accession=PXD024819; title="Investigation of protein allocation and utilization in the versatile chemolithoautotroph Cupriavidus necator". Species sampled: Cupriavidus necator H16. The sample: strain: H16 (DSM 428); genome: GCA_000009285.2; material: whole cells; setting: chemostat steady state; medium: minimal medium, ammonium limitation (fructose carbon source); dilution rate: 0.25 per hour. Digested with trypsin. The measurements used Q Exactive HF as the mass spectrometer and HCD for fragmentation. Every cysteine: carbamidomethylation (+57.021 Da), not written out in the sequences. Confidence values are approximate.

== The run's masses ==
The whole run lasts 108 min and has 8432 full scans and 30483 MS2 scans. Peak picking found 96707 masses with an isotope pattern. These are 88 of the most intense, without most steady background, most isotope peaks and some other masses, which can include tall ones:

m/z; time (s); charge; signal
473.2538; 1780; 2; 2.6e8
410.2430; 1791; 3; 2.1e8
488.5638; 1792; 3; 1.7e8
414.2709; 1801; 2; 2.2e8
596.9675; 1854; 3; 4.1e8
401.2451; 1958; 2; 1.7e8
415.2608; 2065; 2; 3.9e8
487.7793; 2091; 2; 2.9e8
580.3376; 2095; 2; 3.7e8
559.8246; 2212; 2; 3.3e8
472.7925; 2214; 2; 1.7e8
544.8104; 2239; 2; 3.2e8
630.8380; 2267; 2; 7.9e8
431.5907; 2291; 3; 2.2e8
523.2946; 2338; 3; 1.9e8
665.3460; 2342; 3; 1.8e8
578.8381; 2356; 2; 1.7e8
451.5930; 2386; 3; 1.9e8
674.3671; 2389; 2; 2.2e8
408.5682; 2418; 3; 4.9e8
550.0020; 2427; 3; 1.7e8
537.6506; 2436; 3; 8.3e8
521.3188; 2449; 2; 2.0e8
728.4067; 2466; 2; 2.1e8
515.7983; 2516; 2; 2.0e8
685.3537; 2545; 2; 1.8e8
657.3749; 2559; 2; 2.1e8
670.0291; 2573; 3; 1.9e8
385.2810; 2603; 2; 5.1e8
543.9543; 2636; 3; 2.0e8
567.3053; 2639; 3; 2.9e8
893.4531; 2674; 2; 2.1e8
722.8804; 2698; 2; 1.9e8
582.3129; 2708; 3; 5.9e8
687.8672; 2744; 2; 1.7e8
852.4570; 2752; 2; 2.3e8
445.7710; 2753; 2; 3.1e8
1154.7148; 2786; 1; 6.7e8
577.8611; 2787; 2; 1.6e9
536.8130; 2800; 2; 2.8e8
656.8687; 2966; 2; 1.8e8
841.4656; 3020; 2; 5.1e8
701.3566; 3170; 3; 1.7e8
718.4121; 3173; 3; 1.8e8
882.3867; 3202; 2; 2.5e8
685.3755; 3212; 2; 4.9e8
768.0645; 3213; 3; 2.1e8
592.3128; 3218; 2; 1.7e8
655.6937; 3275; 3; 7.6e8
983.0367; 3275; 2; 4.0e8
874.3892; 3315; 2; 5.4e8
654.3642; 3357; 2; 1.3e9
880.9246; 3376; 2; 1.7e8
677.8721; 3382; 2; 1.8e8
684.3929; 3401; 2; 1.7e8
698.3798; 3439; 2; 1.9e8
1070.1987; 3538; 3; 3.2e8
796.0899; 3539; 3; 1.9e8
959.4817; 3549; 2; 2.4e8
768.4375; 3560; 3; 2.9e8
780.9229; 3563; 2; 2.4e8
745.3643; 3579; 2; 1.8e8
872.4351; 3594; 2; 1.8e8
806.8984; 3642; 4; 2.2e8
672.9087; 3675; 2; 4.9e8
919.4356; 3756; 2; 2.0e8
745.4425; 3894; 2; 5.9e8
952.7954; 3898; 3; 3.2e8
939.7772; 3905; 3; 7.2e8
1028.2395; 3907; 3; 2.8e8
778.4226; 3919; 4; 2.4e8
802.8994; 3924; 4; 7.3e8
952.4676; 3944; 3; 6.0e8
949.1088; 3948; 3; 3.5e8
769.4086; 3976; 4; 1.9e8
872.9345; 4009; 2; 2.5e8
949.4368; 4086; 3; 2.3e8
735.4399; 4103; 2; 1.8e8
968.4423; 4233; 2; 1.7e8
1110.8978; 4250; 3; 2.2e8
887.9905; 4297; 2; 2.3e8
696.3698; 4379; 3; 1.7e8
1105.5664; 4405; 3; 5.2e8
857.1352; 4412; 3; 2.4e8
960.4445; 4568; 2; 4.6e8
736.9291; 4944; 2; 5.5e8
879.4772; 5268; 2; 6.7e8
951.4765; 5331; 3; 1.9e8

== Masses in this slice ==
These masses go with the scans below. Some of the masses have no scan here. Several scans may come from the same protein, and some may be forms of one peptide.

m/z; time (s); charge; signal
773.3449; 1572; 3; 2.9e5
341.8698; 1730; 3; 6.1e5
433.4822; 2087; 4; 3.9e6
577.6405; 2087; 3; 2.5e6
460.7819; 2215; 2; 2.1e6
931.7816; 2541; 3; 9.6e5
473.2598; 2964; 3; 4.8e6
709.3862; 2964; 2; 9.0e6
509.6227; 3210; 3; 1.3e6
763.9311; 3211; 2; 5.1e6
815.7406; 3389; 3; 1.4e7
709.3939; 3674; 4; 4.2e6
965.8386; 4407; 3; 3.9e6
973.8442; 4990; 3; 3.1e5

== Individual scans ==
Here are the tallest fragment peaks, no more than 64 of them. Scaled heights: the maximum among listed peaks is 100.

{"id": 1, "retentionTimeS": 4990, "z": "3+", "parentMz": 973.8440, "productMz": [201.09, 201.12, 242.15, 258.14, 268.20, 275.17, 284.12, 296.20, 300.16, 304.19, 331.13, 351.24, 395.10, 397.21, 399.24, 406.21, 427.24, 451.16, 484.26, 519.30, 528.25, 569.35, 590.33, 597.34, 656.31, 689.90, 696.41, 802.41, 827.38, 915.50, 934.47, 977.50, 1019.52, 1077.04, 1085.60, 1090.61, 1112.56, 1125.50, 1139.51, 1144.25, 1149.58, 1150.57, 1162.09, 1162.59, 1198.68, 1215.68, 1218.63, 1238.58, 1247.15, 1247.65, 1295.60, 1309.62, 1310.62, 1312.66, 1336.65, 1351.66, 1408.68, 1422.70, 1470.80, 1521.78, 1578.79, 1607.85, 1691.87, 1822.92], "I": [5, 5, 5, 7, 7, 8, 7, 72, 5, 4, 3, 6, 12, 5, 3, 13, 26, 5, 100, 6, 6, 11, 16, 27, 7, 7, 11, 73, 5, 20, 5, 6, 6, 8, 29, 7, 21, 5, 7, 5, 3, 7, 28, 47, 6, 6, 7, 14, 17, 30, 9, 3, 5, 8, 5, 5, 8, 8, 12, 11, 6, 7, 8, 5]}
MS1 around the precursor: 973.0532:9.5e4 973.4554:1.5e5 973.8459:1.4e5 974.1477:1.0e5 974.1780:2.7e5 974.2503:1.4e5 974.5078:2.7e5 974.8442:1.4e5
Ions assigned:
- 275.17: y2
- 406.21: y3
- 519.30: y4
- 590.33: y5
- 802.41: y7
- 915.50: y8
- 1085.60: y10
- 1198.68: y11
- 1470.80: y15
- 1607.85: y16
- 934.47: y18++
- 1019.52: y20++
- 1077.04: y21++
- 1112.56: y22++
- 1162.09: y23++
- 1218.63: y24++
- 1247.15: y25++
- 296.20: b3
- 427.24: b4
- 484.26: b5
- 597.34: b6
- 696.41: b7
- 1312.66: b13
- 258.14: y2-NH3
- 268.20: a3
- 399.24: a4
- 569.35: a6
- 242.15: int AIG
- 284.12: int PDA
- 300.16: int DAL
- 397.21: int IPDA
- 528.25: int PDALM
- 656.31: int PDALMQ
- 1162.59: y23++ isotope
- 1247.65: y25++ isotope
Best match: [+26.0157]-VGLMGIVADAVMEHGGSAIGIIPDALMQK
Reliability: high, 90%
From: Cytokinin riboside 5'-monophosphate phosphoribohydrolase (H16_A1025, Q0KCV4)

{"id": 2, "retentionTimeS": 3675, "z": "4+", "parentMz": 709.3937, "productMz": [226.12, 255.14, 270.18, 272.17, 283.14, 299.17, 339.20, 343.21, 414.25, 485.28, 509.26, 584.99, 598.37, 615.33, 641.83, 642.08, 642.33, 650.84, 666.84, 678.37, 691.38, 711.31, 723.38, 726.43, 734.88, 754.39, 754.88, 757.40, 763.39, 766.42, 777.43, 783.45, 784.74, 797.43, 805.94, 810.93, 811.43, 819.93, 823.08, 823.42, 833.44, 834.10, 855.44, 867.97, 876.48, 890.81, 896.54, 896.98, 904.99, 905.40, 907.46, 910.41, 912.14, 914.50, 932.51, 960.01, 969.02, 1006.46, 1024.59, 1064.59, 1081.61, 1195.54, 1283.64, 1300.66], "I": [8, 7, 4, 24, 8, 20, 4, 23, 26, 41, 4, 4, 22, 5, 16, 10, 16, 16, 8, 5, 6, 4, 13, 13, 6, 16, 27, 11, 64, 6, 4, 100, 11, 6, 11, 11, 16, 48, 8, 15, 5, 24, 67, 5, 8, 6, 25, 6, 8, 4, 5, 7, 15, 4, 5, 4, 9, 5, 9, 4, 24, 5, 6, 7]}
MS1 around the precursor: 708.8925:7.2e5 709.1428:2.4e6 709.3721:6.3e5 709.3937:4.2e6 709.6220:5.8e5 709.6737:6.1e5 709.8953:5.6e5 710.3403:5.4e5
Ions assigned:
- 272.17: y2
- 343.21: y3
- 414.25: y4
- 485.28: y5
- 598.37: y6
- 726.43: y7
- 783.45: y8
- 896.54: y9
- 1024.59: y10
- 1081.61: y11
- 777.43: b7
- 1300.66: b12
- 650.84: b12++
- 734.88: b14++
- 763.39: b15++
- 509.26: b15+++
- 819.93: b16++
- 876.48: b17++
- 904.99: b18++
- 969.02: b19++
- 255.14: y2-NH3
- 766.42: y8-NH3
- 1064.59: y11-NH3
- 1283.64: b12-NH3
- 641.83: b12-H2O++
- 642.33: b12-NH3++
- 754.39: b15-H2O++
- 754.88: b15-NH3++
- 810.93: b16-H2O++
- 811.43: b16-NH3++
- 867.97: b17-NH3++
- 960.01: b19-H2O++
- 226.12: int PAG
- 299.17: int LGQ
- 339.20: int PAGL
Best match: QVHADLLHVADTPAGLLGQLGQLAAAPR selected as M+2
Reliability: very high, 99%
From: Cytokinin riboside 5'-monophosphate phosphoribohydrolase (H16_A1025, Q0KCV4)

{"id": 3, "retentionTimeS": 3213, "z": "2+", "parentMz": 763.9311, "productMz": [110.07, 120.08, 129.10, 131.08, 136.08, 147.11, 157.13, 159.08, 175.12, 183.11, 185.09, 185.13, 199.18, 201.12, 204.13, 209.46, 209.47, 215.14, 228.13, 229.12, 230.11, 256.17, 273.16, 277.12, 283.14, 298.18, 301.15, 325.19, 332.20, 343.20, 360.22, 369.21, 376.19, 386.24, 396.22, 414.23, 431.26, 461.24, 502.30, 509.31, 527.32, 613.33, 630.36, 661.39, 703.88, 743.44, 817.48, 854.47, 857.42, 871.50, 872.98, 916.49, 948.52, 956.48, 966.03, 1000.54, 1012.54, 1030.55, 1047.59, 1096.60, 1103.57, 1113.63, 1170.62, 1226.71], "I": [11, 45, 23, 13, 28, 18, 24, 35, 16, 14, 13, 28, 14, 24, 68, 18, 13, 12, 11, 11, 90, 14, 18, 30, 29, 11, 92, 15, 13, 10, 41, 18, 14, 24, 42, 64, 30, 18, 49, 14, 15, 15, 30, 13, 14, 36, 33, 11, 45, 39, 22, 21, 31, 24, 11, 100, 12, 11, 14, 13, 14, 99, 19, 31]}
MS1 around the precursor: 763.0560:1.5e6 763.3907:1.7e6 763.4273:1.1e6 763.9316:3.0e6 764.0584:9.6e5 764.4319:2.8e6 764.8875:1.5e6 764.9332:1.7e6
Ions assigned:
- 147.11: y1
- 204.13: y2
- 360.22: y4
- 431.26: y5
- 502.30: y6
- 630.36: y7
- 743.44: y8
- 871.50: y9
- 1000.54: y10
- 1113.63: y11
- 1226.71: y12
- 159.08: b2
- 230.11: b3
- 301.15: b4
- 414.23: b5
- 527.32: b6
- 1096.60: b11
- 129.10: y1-H2O
- 343.20: y4-NH3
- 613.33: y7-NH3
- 854.47: y9-NH3
- 283.14: b4-H2O
- 396.22: b5-H2O
- 509.31: b6-H2O
- 131.08: a2
- 273.16: a4
- 386.24: a5
- 157.13: int AL-CO
- 185.13: int AL
- 228.13: int AGV
- 256.17: int AAL
Best match: SAAALLEQLQAAGVGK
Reliability: very high, 99%
From: Translation initiation factor IF-2 (infB, Q0K9B9)

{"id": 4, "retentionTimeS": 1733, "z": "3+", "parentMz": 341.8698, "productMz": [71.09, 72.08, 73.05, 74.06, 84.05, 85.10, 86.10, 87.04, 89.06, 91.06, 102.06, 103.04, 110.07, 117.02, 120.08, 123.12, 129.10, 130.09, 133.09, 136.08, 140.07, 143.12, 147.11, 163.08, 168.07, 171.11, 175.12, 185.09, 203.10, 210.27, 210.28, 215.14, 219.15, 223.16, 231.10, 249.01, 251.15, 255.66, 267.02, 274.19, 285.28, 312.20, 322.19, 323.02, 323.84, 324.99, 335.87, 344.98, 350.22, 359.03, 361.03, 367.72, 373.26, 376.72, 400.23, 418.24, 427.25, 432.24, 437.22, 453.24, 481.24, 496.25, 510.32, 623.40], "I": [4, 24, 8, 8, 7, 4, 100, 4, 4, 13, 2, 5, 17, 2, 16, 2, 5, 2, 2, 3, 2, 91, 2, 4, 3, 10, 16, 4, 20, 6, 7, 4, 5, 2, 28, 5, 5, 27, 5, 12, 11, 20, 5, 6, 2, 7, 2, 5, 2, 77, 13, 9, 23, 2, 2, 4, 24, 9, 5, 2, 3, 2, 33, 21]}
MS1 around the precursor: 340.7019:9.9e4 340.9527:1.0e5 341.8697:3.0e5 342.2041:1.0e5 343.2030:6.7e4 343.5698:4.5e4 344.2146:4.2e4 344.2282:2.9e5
Ions assigned:
- 175.12: y1
- 274.19: y2
- 373.26: y3
- 510.32: y4
- 255.66: y4++
- 623.40: y5
- 312.20: y5++
- 376.72: y6++
- 427.25: y7++
- 171.11: b2
- 367.72: y6-H2O++
- 418.24: y7-H2O++
- 143.12: a2
- 335.87: precursor-H2O+++
- 203.10: int TE-CO
- 215.14: int LT
- 223.16: int LH-CO
- 231.10: int TE
- 251.15: int LH
- 350.22: int LHV
- 481.24: int TELH
- 72.08: immonium V
- 74.06: immonium T
- 84.05: immonium E-H2O
- 86.10: immonium L/I
- 102.06: immonium E
- 110.07: immonium H
Best match: GLTELHVVR
Reliability: very high, 99%
From: Cytokinin riboside 5'-monophosphate phosphoribohydrolase (H16_A1025, Q0KCV4)

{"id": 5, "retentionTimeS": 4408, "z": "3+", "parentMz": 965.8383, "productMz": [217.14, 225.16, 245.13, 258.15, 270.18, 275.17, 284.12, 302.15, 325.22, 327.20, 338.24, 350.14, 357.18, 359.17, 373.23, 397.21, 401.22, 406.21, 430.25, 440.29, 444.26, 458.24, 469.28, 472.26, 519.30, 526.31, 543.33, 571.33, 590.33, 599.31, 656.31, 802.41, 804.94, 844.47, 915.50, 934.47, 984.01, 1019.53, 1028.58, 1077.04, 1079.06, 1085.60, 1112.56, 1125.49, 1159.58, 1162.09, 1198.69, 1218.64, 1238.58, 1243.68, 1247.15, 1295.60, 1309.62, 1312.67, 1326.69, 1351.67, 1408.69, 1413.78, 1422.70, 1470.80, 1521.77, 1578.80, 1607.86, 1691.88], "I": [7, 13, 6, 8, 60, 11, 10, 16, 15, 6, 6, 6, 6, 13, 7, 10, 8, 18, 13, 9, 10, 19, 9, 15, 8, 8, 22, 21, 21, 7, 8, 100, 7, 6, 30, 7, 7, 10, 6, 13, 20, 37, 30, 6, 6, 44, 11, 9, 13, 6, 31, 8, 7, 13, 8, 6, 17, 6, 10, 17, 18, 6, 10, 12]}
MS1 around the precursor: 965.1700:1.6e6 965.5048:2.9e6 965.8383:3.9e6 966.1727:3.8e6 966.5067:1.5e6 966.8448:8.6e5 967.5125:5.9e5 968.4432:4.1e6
Ions assigned:
- 275.17: y2
- 406.21: y3
- 519.30: y4
- 590.33: y5
- 802.41: y7
- 915.50: y8
- 1028.58: y9
- 1085.60: y10
- 1198.69: y11
- 1413.78: y14
- 1470.80: y15
- 1607.86: y16
- 934.47: y18++
- 984.01: y19++
- 1019.53: y20++
- 1077.04: y21++
- 1112.56: y22++
- 1162.09: y23++
- 1218.64: y24++
- 1247.15: y25++
- 1312.67: y26++
- 270.18: b3
- 401.22: b4
- 458.24: b5
- 571.33: b6
- 258.15: y2-NH3
- 373.23: a4
- 430.25: a5
- 543.33: a6
- 217.14: int LM-CO
- 245.13: int LM
- 284.12: int PDA
- 302.15: int GLM
- 357.18: int VADA
- 359.17: int GLMG
- 397.21: int IPDA
- 656.31: int PDALMQ
Best match: VGLMGIVADAVMEHGGSAIGIIPDALMQK selected as M+2
Reliability: very high, 99%
From: Cytokinin riboside 5'-monophosphate phosphoribohydrolase (H16_A1025, Q0KCV4)

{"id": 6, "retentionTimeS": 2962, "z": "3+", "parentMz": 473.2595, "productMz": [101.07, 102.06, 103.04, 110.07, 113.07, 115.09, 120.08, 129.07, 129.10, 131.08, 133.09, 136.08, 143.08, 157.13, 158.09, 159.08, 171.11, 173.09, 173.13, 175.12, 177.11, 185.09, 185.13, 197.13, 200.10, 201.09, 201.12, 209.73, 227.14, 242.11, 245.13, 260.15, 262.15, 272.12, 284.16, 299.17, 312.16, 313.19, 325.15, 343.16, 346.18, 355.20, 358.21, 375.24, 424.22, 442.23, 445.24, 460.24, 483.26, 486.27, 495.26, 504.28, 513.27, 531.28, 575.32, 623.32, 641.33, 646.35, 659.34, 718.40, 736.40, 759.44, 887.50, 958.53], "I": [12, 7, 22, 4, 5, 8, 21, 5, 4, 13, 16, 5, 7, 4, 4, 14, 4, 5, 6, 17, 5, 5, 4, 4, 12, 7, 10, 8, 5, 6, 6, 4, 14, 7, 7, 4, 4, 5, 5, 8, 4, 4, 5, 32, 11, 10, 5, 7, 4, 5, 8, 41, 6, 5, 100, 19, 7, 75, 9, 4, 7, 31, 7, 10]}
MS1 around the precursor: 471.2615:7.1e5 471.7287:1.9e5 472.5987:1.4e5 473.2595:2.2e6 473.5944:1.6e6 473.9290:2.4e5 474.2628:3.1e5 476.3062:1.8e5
Ions assigned:
- 175.12: y1
- 262.15: y2
- 375.24: y3
- 504.28: y4
- 575.32: y5
- 646.35: y6
- 759.44: y7
- 887.50: y8
- 958.53: y9
- 159.08: b2
- 460.24: b5
- 531.28: b6
- 659.34: b7
- 158.09: y1-NH3
- 245.13: y2-NH3
- 358.21: y3-NH3
- 486.27: y4-H2O
- 242.11: b3-H2O
- 343.16: b4-H2O
- 442.23: b5-H2O
- 513.27: b6-H2O
- 641.33: b7-H2O
- 131.08: a2
- 115.09: int AA-CO
- 143.08: int AA
- 157.13: int LA-CO
- 171.11: int VA
- 173.09: int AE-CO
- 173.13: int TV-CO
- 185.13: int LA
- 200.10: int AQ
- 201.09: int AE
- 201.12: int TV
- 272.12: int AAE
- 299.17: int VAQ
- 313.19: int AQL
- 101.07: immonium Q
- 102.06: immonium E
Best match: ASTTVAQLAAELSR
Reliability: very high, 99%
From: Translation initiation factor IF-2 (infB, Q0K9B9)

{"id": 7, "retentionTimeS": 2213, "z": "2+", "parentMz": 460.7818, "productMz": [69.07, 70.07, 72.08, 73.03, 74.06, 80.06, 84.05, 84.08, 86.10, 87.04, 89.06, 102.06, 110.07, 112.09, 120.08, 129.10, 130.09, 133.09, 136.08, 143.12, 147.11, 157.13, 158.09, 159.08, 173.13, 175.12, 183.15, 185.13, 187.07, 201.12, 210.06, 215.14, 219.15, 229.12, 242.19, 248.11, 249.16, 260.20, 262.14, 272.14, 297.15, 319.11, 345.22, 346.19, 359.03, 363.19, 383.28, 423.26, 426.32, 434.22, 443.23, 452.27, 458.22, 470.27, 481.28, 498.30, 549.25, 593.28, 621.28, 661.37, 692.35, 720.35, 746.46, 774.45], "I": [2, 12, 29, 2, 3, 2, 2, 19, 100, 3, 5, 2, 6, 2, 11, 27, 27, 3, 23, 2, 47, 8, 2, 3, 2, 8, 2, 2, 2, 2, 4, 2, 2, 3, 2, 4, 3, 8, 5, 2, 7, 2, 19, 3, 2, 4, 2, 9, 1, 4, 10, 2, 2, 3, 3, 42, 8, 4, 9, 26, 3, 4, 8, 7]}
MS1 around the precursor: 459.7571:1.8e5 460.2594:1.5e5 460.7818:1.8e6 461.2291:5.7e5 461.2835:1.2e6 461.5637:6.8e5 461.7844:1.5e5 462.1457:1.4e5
Ions assigned:
- 147.11: y1
- 260.20: y2
- 423.26: y3
- 383.28: b3
- 498.30: b4
- 661.37: b5
- 774.45: b6
- 129.10: y1-H2O
- 130.09: y1-NH3
- 242.19: y2-H2O
- 481.28: b4-NH3
- 746.46: a6
- 452.27: precursor-NH3++
- 201.12: int LD-CO
- 229.12: int LD
- 84.08: immonium K-NH3
- 86.10: immonium L/I
- 112.09: immonium R-NH3
- 136.08: immonium Y
Best match: RLLDYLK
Reliability: moderate, 80%
Next best: RVEIYLK [very low, 5%]
From: Translation initiation factor IF-2 (infB, Q0K9B9) (or a close relative), if the peptide is right

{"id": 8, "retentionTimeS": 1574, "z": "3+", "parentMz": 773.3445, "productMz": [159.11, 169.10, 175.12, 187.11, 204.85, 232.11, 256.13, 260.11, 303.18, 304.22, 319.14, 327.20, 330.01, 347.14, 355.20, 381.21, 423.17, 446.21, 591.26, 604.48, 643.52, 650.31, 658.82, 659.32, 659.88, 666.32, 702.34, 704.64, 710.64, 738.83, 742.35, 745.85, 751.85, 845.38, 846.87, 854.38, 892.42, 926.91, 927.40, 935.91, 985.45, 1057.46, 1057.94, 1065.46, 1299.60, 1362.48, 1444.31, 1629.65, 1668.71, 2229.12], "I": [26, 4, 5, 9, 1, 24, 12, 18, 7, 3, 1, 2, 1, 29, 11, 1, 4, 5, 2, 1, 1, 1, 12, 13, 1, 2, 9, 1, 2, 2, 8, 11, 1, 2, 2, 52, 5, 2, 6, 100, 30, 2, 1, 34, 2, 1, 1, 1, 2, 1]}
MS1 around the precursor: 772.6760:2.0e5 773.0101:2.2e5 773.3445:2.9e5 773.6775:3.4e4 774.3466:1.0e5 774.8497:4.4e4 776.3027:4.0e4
Ions assigned:
- 175.12: y1
- 303.18: y3
- 666.32: y6
- 892.42: y8
- 658.82: y12++
- 702.34: y13++
- 745.85: y14++
- 854.38: y16++
- 935.91: y17++
- 985.45: y18++
- 1065.46: y19++
- 710.64: y19+++
- 187.11: b2
- 347.14: b3
- 446.21: b4
- 1299.60: y12-NH3
- 650.31: y12-NH3++
- 845.38: y16-H2O++
- 926.91: y17-H2O++
- 927.40: y17-NH3++
- 169.10: b2-H2O
- 591.26: b5-H2O
- 159.11: a2
- 319.14: a3
- 232.11: int VC-CO
- 260.11: int VC
- 423.17: int CVY
- 659.32: y12++ isotope
Best match: SVCVYCGSSPGNRPEYAEGAR selected as M+2
Reliability: very high, 99%
From: Cytokinin riboside 5'-monophosphate phosphoribohydrolase (H16_A1025, Q0KCV4)

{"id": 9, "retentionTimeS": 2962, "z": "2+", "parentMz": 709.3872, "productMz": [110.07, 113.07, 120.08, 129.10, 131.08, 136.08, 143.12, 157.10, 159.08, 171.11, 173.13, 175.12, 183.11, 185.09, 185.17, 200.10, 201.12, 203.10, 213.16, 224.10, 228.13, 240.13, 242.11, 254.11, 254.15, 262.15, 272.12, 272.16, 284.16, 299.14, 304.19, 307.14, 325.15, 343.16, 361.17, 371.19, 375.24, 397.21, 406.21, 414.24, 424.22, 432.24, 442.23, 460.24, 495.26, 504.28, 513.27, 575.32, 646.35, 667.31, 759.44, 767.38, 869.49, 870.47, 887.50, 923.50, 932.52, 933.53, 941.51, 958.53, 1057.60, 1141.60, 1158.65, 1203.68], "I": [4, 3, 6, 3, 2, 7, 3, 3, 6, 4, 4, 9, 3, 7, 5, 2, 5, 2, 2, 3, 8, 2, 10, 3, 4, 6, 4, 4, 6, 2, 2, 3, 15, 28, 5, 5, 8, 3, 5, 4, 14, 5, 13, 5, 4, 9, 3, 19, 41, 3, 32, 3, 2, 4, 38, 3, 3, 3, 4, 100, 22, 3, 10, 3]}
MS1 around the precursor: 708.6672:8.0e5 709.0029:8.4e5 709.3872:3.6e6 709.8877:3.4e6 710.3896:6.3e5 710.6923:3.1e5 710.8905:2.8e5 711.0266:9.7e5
The same neutral mass as scan 6, at another charge and at about the same time. Shared peaks include that scan's y2, y3, y4, y5, y6, y7, y8 and y9.
Ions assigned:
- 175.12: y1
- 262.15: y2
- 375.24: y3
- 504.28: y4
- 575.32: y5
- 646.35: y6
- 759.44: y7
- 887.50: y8
- 958.53: y9
- 1057.60: y10
- 1158.65: y11
- 159.08: b2
- 361.17: b4
- 460.24: b5
- 869.49: y8-H2O
- 870.47: y8-NH3
- 941.51: y9-NH3
- 242.11: b3-H2O
- 343.16: b4-H2O
- 442.23: b5-H2O
- 513.27: b6-H2O
- 131.08: a2
- 432.24: a5
- 143.12: int VA-CO
- 171.11: int VA
- 173.13: int TV-CO
- 183.11: int TV-H2O
- 185.09: int TT-H2O
- 200.10: int AQ
- 201.12: int TV
- 203.10: int TT
- 254.11: int AAE-H2O
- 254.15: int TVA-H2O
- 272.12: int AAE
- 272.16: int TVA
Best match: ASTTVAQLAAELSR
Reliability: very high, 99%
From: Translation initiation factor IF-2 (infB, Q0K9B9)

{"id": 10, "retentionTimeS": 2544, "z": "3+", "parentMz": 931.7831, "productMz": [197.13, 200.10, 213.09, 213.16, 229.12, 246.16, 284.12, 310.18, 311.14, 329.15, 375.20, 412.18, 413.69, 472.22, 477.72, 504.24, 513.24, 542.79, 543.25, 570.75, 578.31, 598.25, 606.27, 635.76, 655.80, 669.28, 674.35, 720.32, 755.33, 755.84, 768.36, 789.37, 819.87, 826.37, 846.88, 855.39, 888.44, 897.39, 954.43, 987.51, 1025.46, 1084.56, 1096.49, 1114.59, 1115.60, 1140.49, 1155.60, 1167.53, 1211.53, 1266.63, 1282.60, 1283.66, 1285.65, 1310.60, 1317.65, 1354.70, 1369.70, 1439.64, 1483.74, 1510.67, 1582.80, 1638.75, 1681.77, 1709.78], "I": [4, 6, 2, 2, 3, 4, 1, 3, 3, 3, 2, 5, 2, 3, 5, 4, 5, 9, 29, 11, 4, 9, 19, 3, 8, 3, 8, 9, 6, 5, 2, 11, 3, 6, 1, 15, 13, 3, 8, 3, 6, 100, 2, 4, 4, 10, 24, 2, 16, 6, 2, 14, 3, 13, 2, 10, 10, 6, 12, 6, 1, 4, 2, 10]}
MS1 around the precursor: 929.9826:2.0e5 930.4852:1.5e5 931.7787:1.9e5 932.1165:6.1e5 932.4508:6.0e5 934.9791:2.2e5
Ions assigned:
- 246.16: y2
- 375.20: y3
- 504.24: y4
- 674.35: y6
- 789.37: y7
- 888.44: y8
- 987.51: y9
- 1084.56: y10
- 542.79: y10++
- 1155.60: y11
- 578.31: y11++
- 1283.66: y12
- 1354.70: y13
- 1483.74: y14
- 1582.80: y15
- 472.22: b4
- 543.25: b5
- 755.33: b7
- 826.37: b8
- 413.69: b8++
- 954.43: b9
- 477.72: b9++
- 1025.46: b10
- 513.24: b10++
- 1140.49: b11
- 570.75: b11++
- 1211.53: b12
- 606.27: b12++
- 1310.60: b13
- 655.80: b13++
- 1439.64: b14
- 720.32: b14++
- 1510.67: b15
- 755.84: b15++
- 1638.75: b16
- 819.87: b16++
- 1709.78: b17
- 855.39: b17++
- 1266.63: y12-NH3
- 846.88: b17-NH3++
- 1282.60: a13
- 1681.77: a17
- 197.13: int PV
- 200.10: int AQ
- 213.09: int PD
- 229.12: int VE
- 284.12: int APD
- 311.14: int EAQ-H2O
- 329.15: int EAQ
- 412.18: int PDAQ
- 598.25: int PDAQAD
Best match: RDEAAPDAQADAVEAQAPVVDAVEEAR
Reliability: very high, 99%
From: Translation initiation factor IF-2 (infB, Q0K9B9)

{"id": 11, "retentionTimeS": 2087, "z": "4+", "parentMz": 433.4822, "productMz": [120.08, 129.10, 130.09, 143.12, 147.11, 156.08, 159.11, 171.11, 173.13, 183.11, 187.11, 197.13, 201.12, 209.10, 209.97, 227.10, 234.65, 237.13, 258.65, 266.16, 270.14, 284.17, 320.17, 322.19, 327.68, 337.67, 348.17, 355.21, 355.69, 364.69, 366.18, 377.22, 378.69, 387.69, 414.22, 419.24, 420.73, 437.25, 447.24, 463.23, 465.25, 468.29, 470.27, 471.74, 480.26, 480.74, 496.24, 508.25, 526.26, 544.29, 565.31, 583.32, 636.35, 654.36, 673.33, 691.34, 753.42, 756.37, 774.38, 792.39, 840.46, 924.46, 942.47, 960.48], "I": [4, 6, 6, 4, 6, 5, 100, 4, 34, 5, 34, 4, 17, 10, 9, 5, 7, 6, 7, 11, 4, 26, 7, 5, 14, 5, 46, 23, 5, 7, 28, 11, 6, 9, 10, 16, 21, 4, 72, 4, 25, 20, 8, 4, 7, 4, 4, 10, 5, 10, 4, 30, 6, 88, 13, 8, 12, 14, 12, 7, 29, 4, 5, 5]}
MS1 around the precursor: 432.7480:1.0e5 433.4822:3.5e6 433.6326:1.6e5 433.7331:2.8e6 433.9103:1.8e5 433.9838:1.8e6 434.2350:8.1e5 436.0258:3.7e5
Ions assigned:
- 147.11: y1
- 284.17: y2
- 355.21: y3
- 468.29: y4
- 234.65: y4++
- 583.32: y5
- 654.36: y6
- 327.68: y6++
- 753.42: y7
- 377.22: y7++
- 840.46: y8
- 420.73: y8++
- 470.27: y9++
- 366.18: b3
- 465.25: b4
- 691.34: b6
- 792.39: b7
- 129.10: y1-H2O
- 130.09: y1-NH3
- 266.16: y2-H2O
- 565.31: y5-H2O
- 636.35: y6-H2O
- 348.17: b3-H2O
- 447.24: b4-H2O
- 544.29: b5-H2O
- 673.33: b6-H2O
- 774.38: b7-H2O
- 387.69: b7-H2O++
- 960.48: b9-H2O
- 480.74: b9-H2O++
- 201.12: a2
- 437.25: a4
- 143.12: int VA-CO
- 159.11: int VS-CO
- 171.11: int VA
- 187.11: int VS
- 197.13: int VP
- 209.10: int AH
- 227.10: int PE
- 237.13: int VH
- 322.19: int LAH
- 463.23: int HVPE
Best match: EVHVPETVSVADLAHK
Reliability: very high, 99%
From: Translation initiation factor IF-2 (infB, Q0K9B9)

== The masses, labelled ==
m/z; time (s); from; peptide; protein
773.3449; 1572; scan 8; SVCVYCGSSPGNRPEYAEGAR selected as M+2; Cytokinin riboside 5'-monophosphate phosphoribohydrolase (Q0KCV4)
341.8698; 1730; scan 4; GLTELHVVR; Cytokinin riboside 5'-monophosphate phosphoribohydrolase (Q0KCV4)
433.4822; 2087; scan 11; EVHVPETVSVADLAHK; infB
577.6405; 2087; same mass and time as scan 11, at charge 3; EVHVPETVSVADLAHK; infB
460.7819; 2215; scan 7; RLLDYLK (uncertain); infB (or a close relative), if the peptide is right
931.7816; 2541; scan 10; RDEAAPDAQADAVEAQAPVVDAVEEAR; infB
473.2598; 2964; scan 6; ASTTVAQLAAELSR; infB
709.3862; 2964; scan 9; ASTTVAQLAAELSR; infB
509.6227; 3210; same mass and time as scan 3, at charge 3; SAAALLEQLQAAGVGK; infB
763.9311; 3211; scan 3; SAAALLEQLQAAGVGK; infB
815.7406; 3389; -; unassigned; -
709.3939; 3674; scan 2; QVHADLLHVADTPAGLLGQLGQLAAAPR selected as M+2; Cytokinin riboside 5'-monophosphate phosphoribohydrolase (Q0KCV4)
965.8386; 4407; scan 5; VGLMGIVADAVMEHGGSAIGIIPDALMQK selected as M+2; Cytokinin riboside 5'-monophosphate phosphoribohydrolase (Q0KCV4)
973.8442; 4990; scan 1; [+26.0157]-VGLMGIVADAVMEHGGSAIGIIPDALMQK; Cytokinin riboside 5'-monophosphate phosphoribohydrolase (Q0KCV4)

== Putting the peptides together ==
- Scans 1, 2, 4, 5 and 8: 4 peptides of Cytokinin riboside 5'-monophosphate phosphoribohydrolase (H16_A1025, Q0KCV4). These scans cover residues 3-23, 43-71, 77-85 and 157-184 of its 197 residues.
- Scans 3, 6, 9, 10 and 11: 4 peptides of Translation initiation factor IF-2 (infB, Q0K9B9). These scans cover residues 2-31, 100-126 and 380-395 of its 962 residues. Scan 7 may belong here too.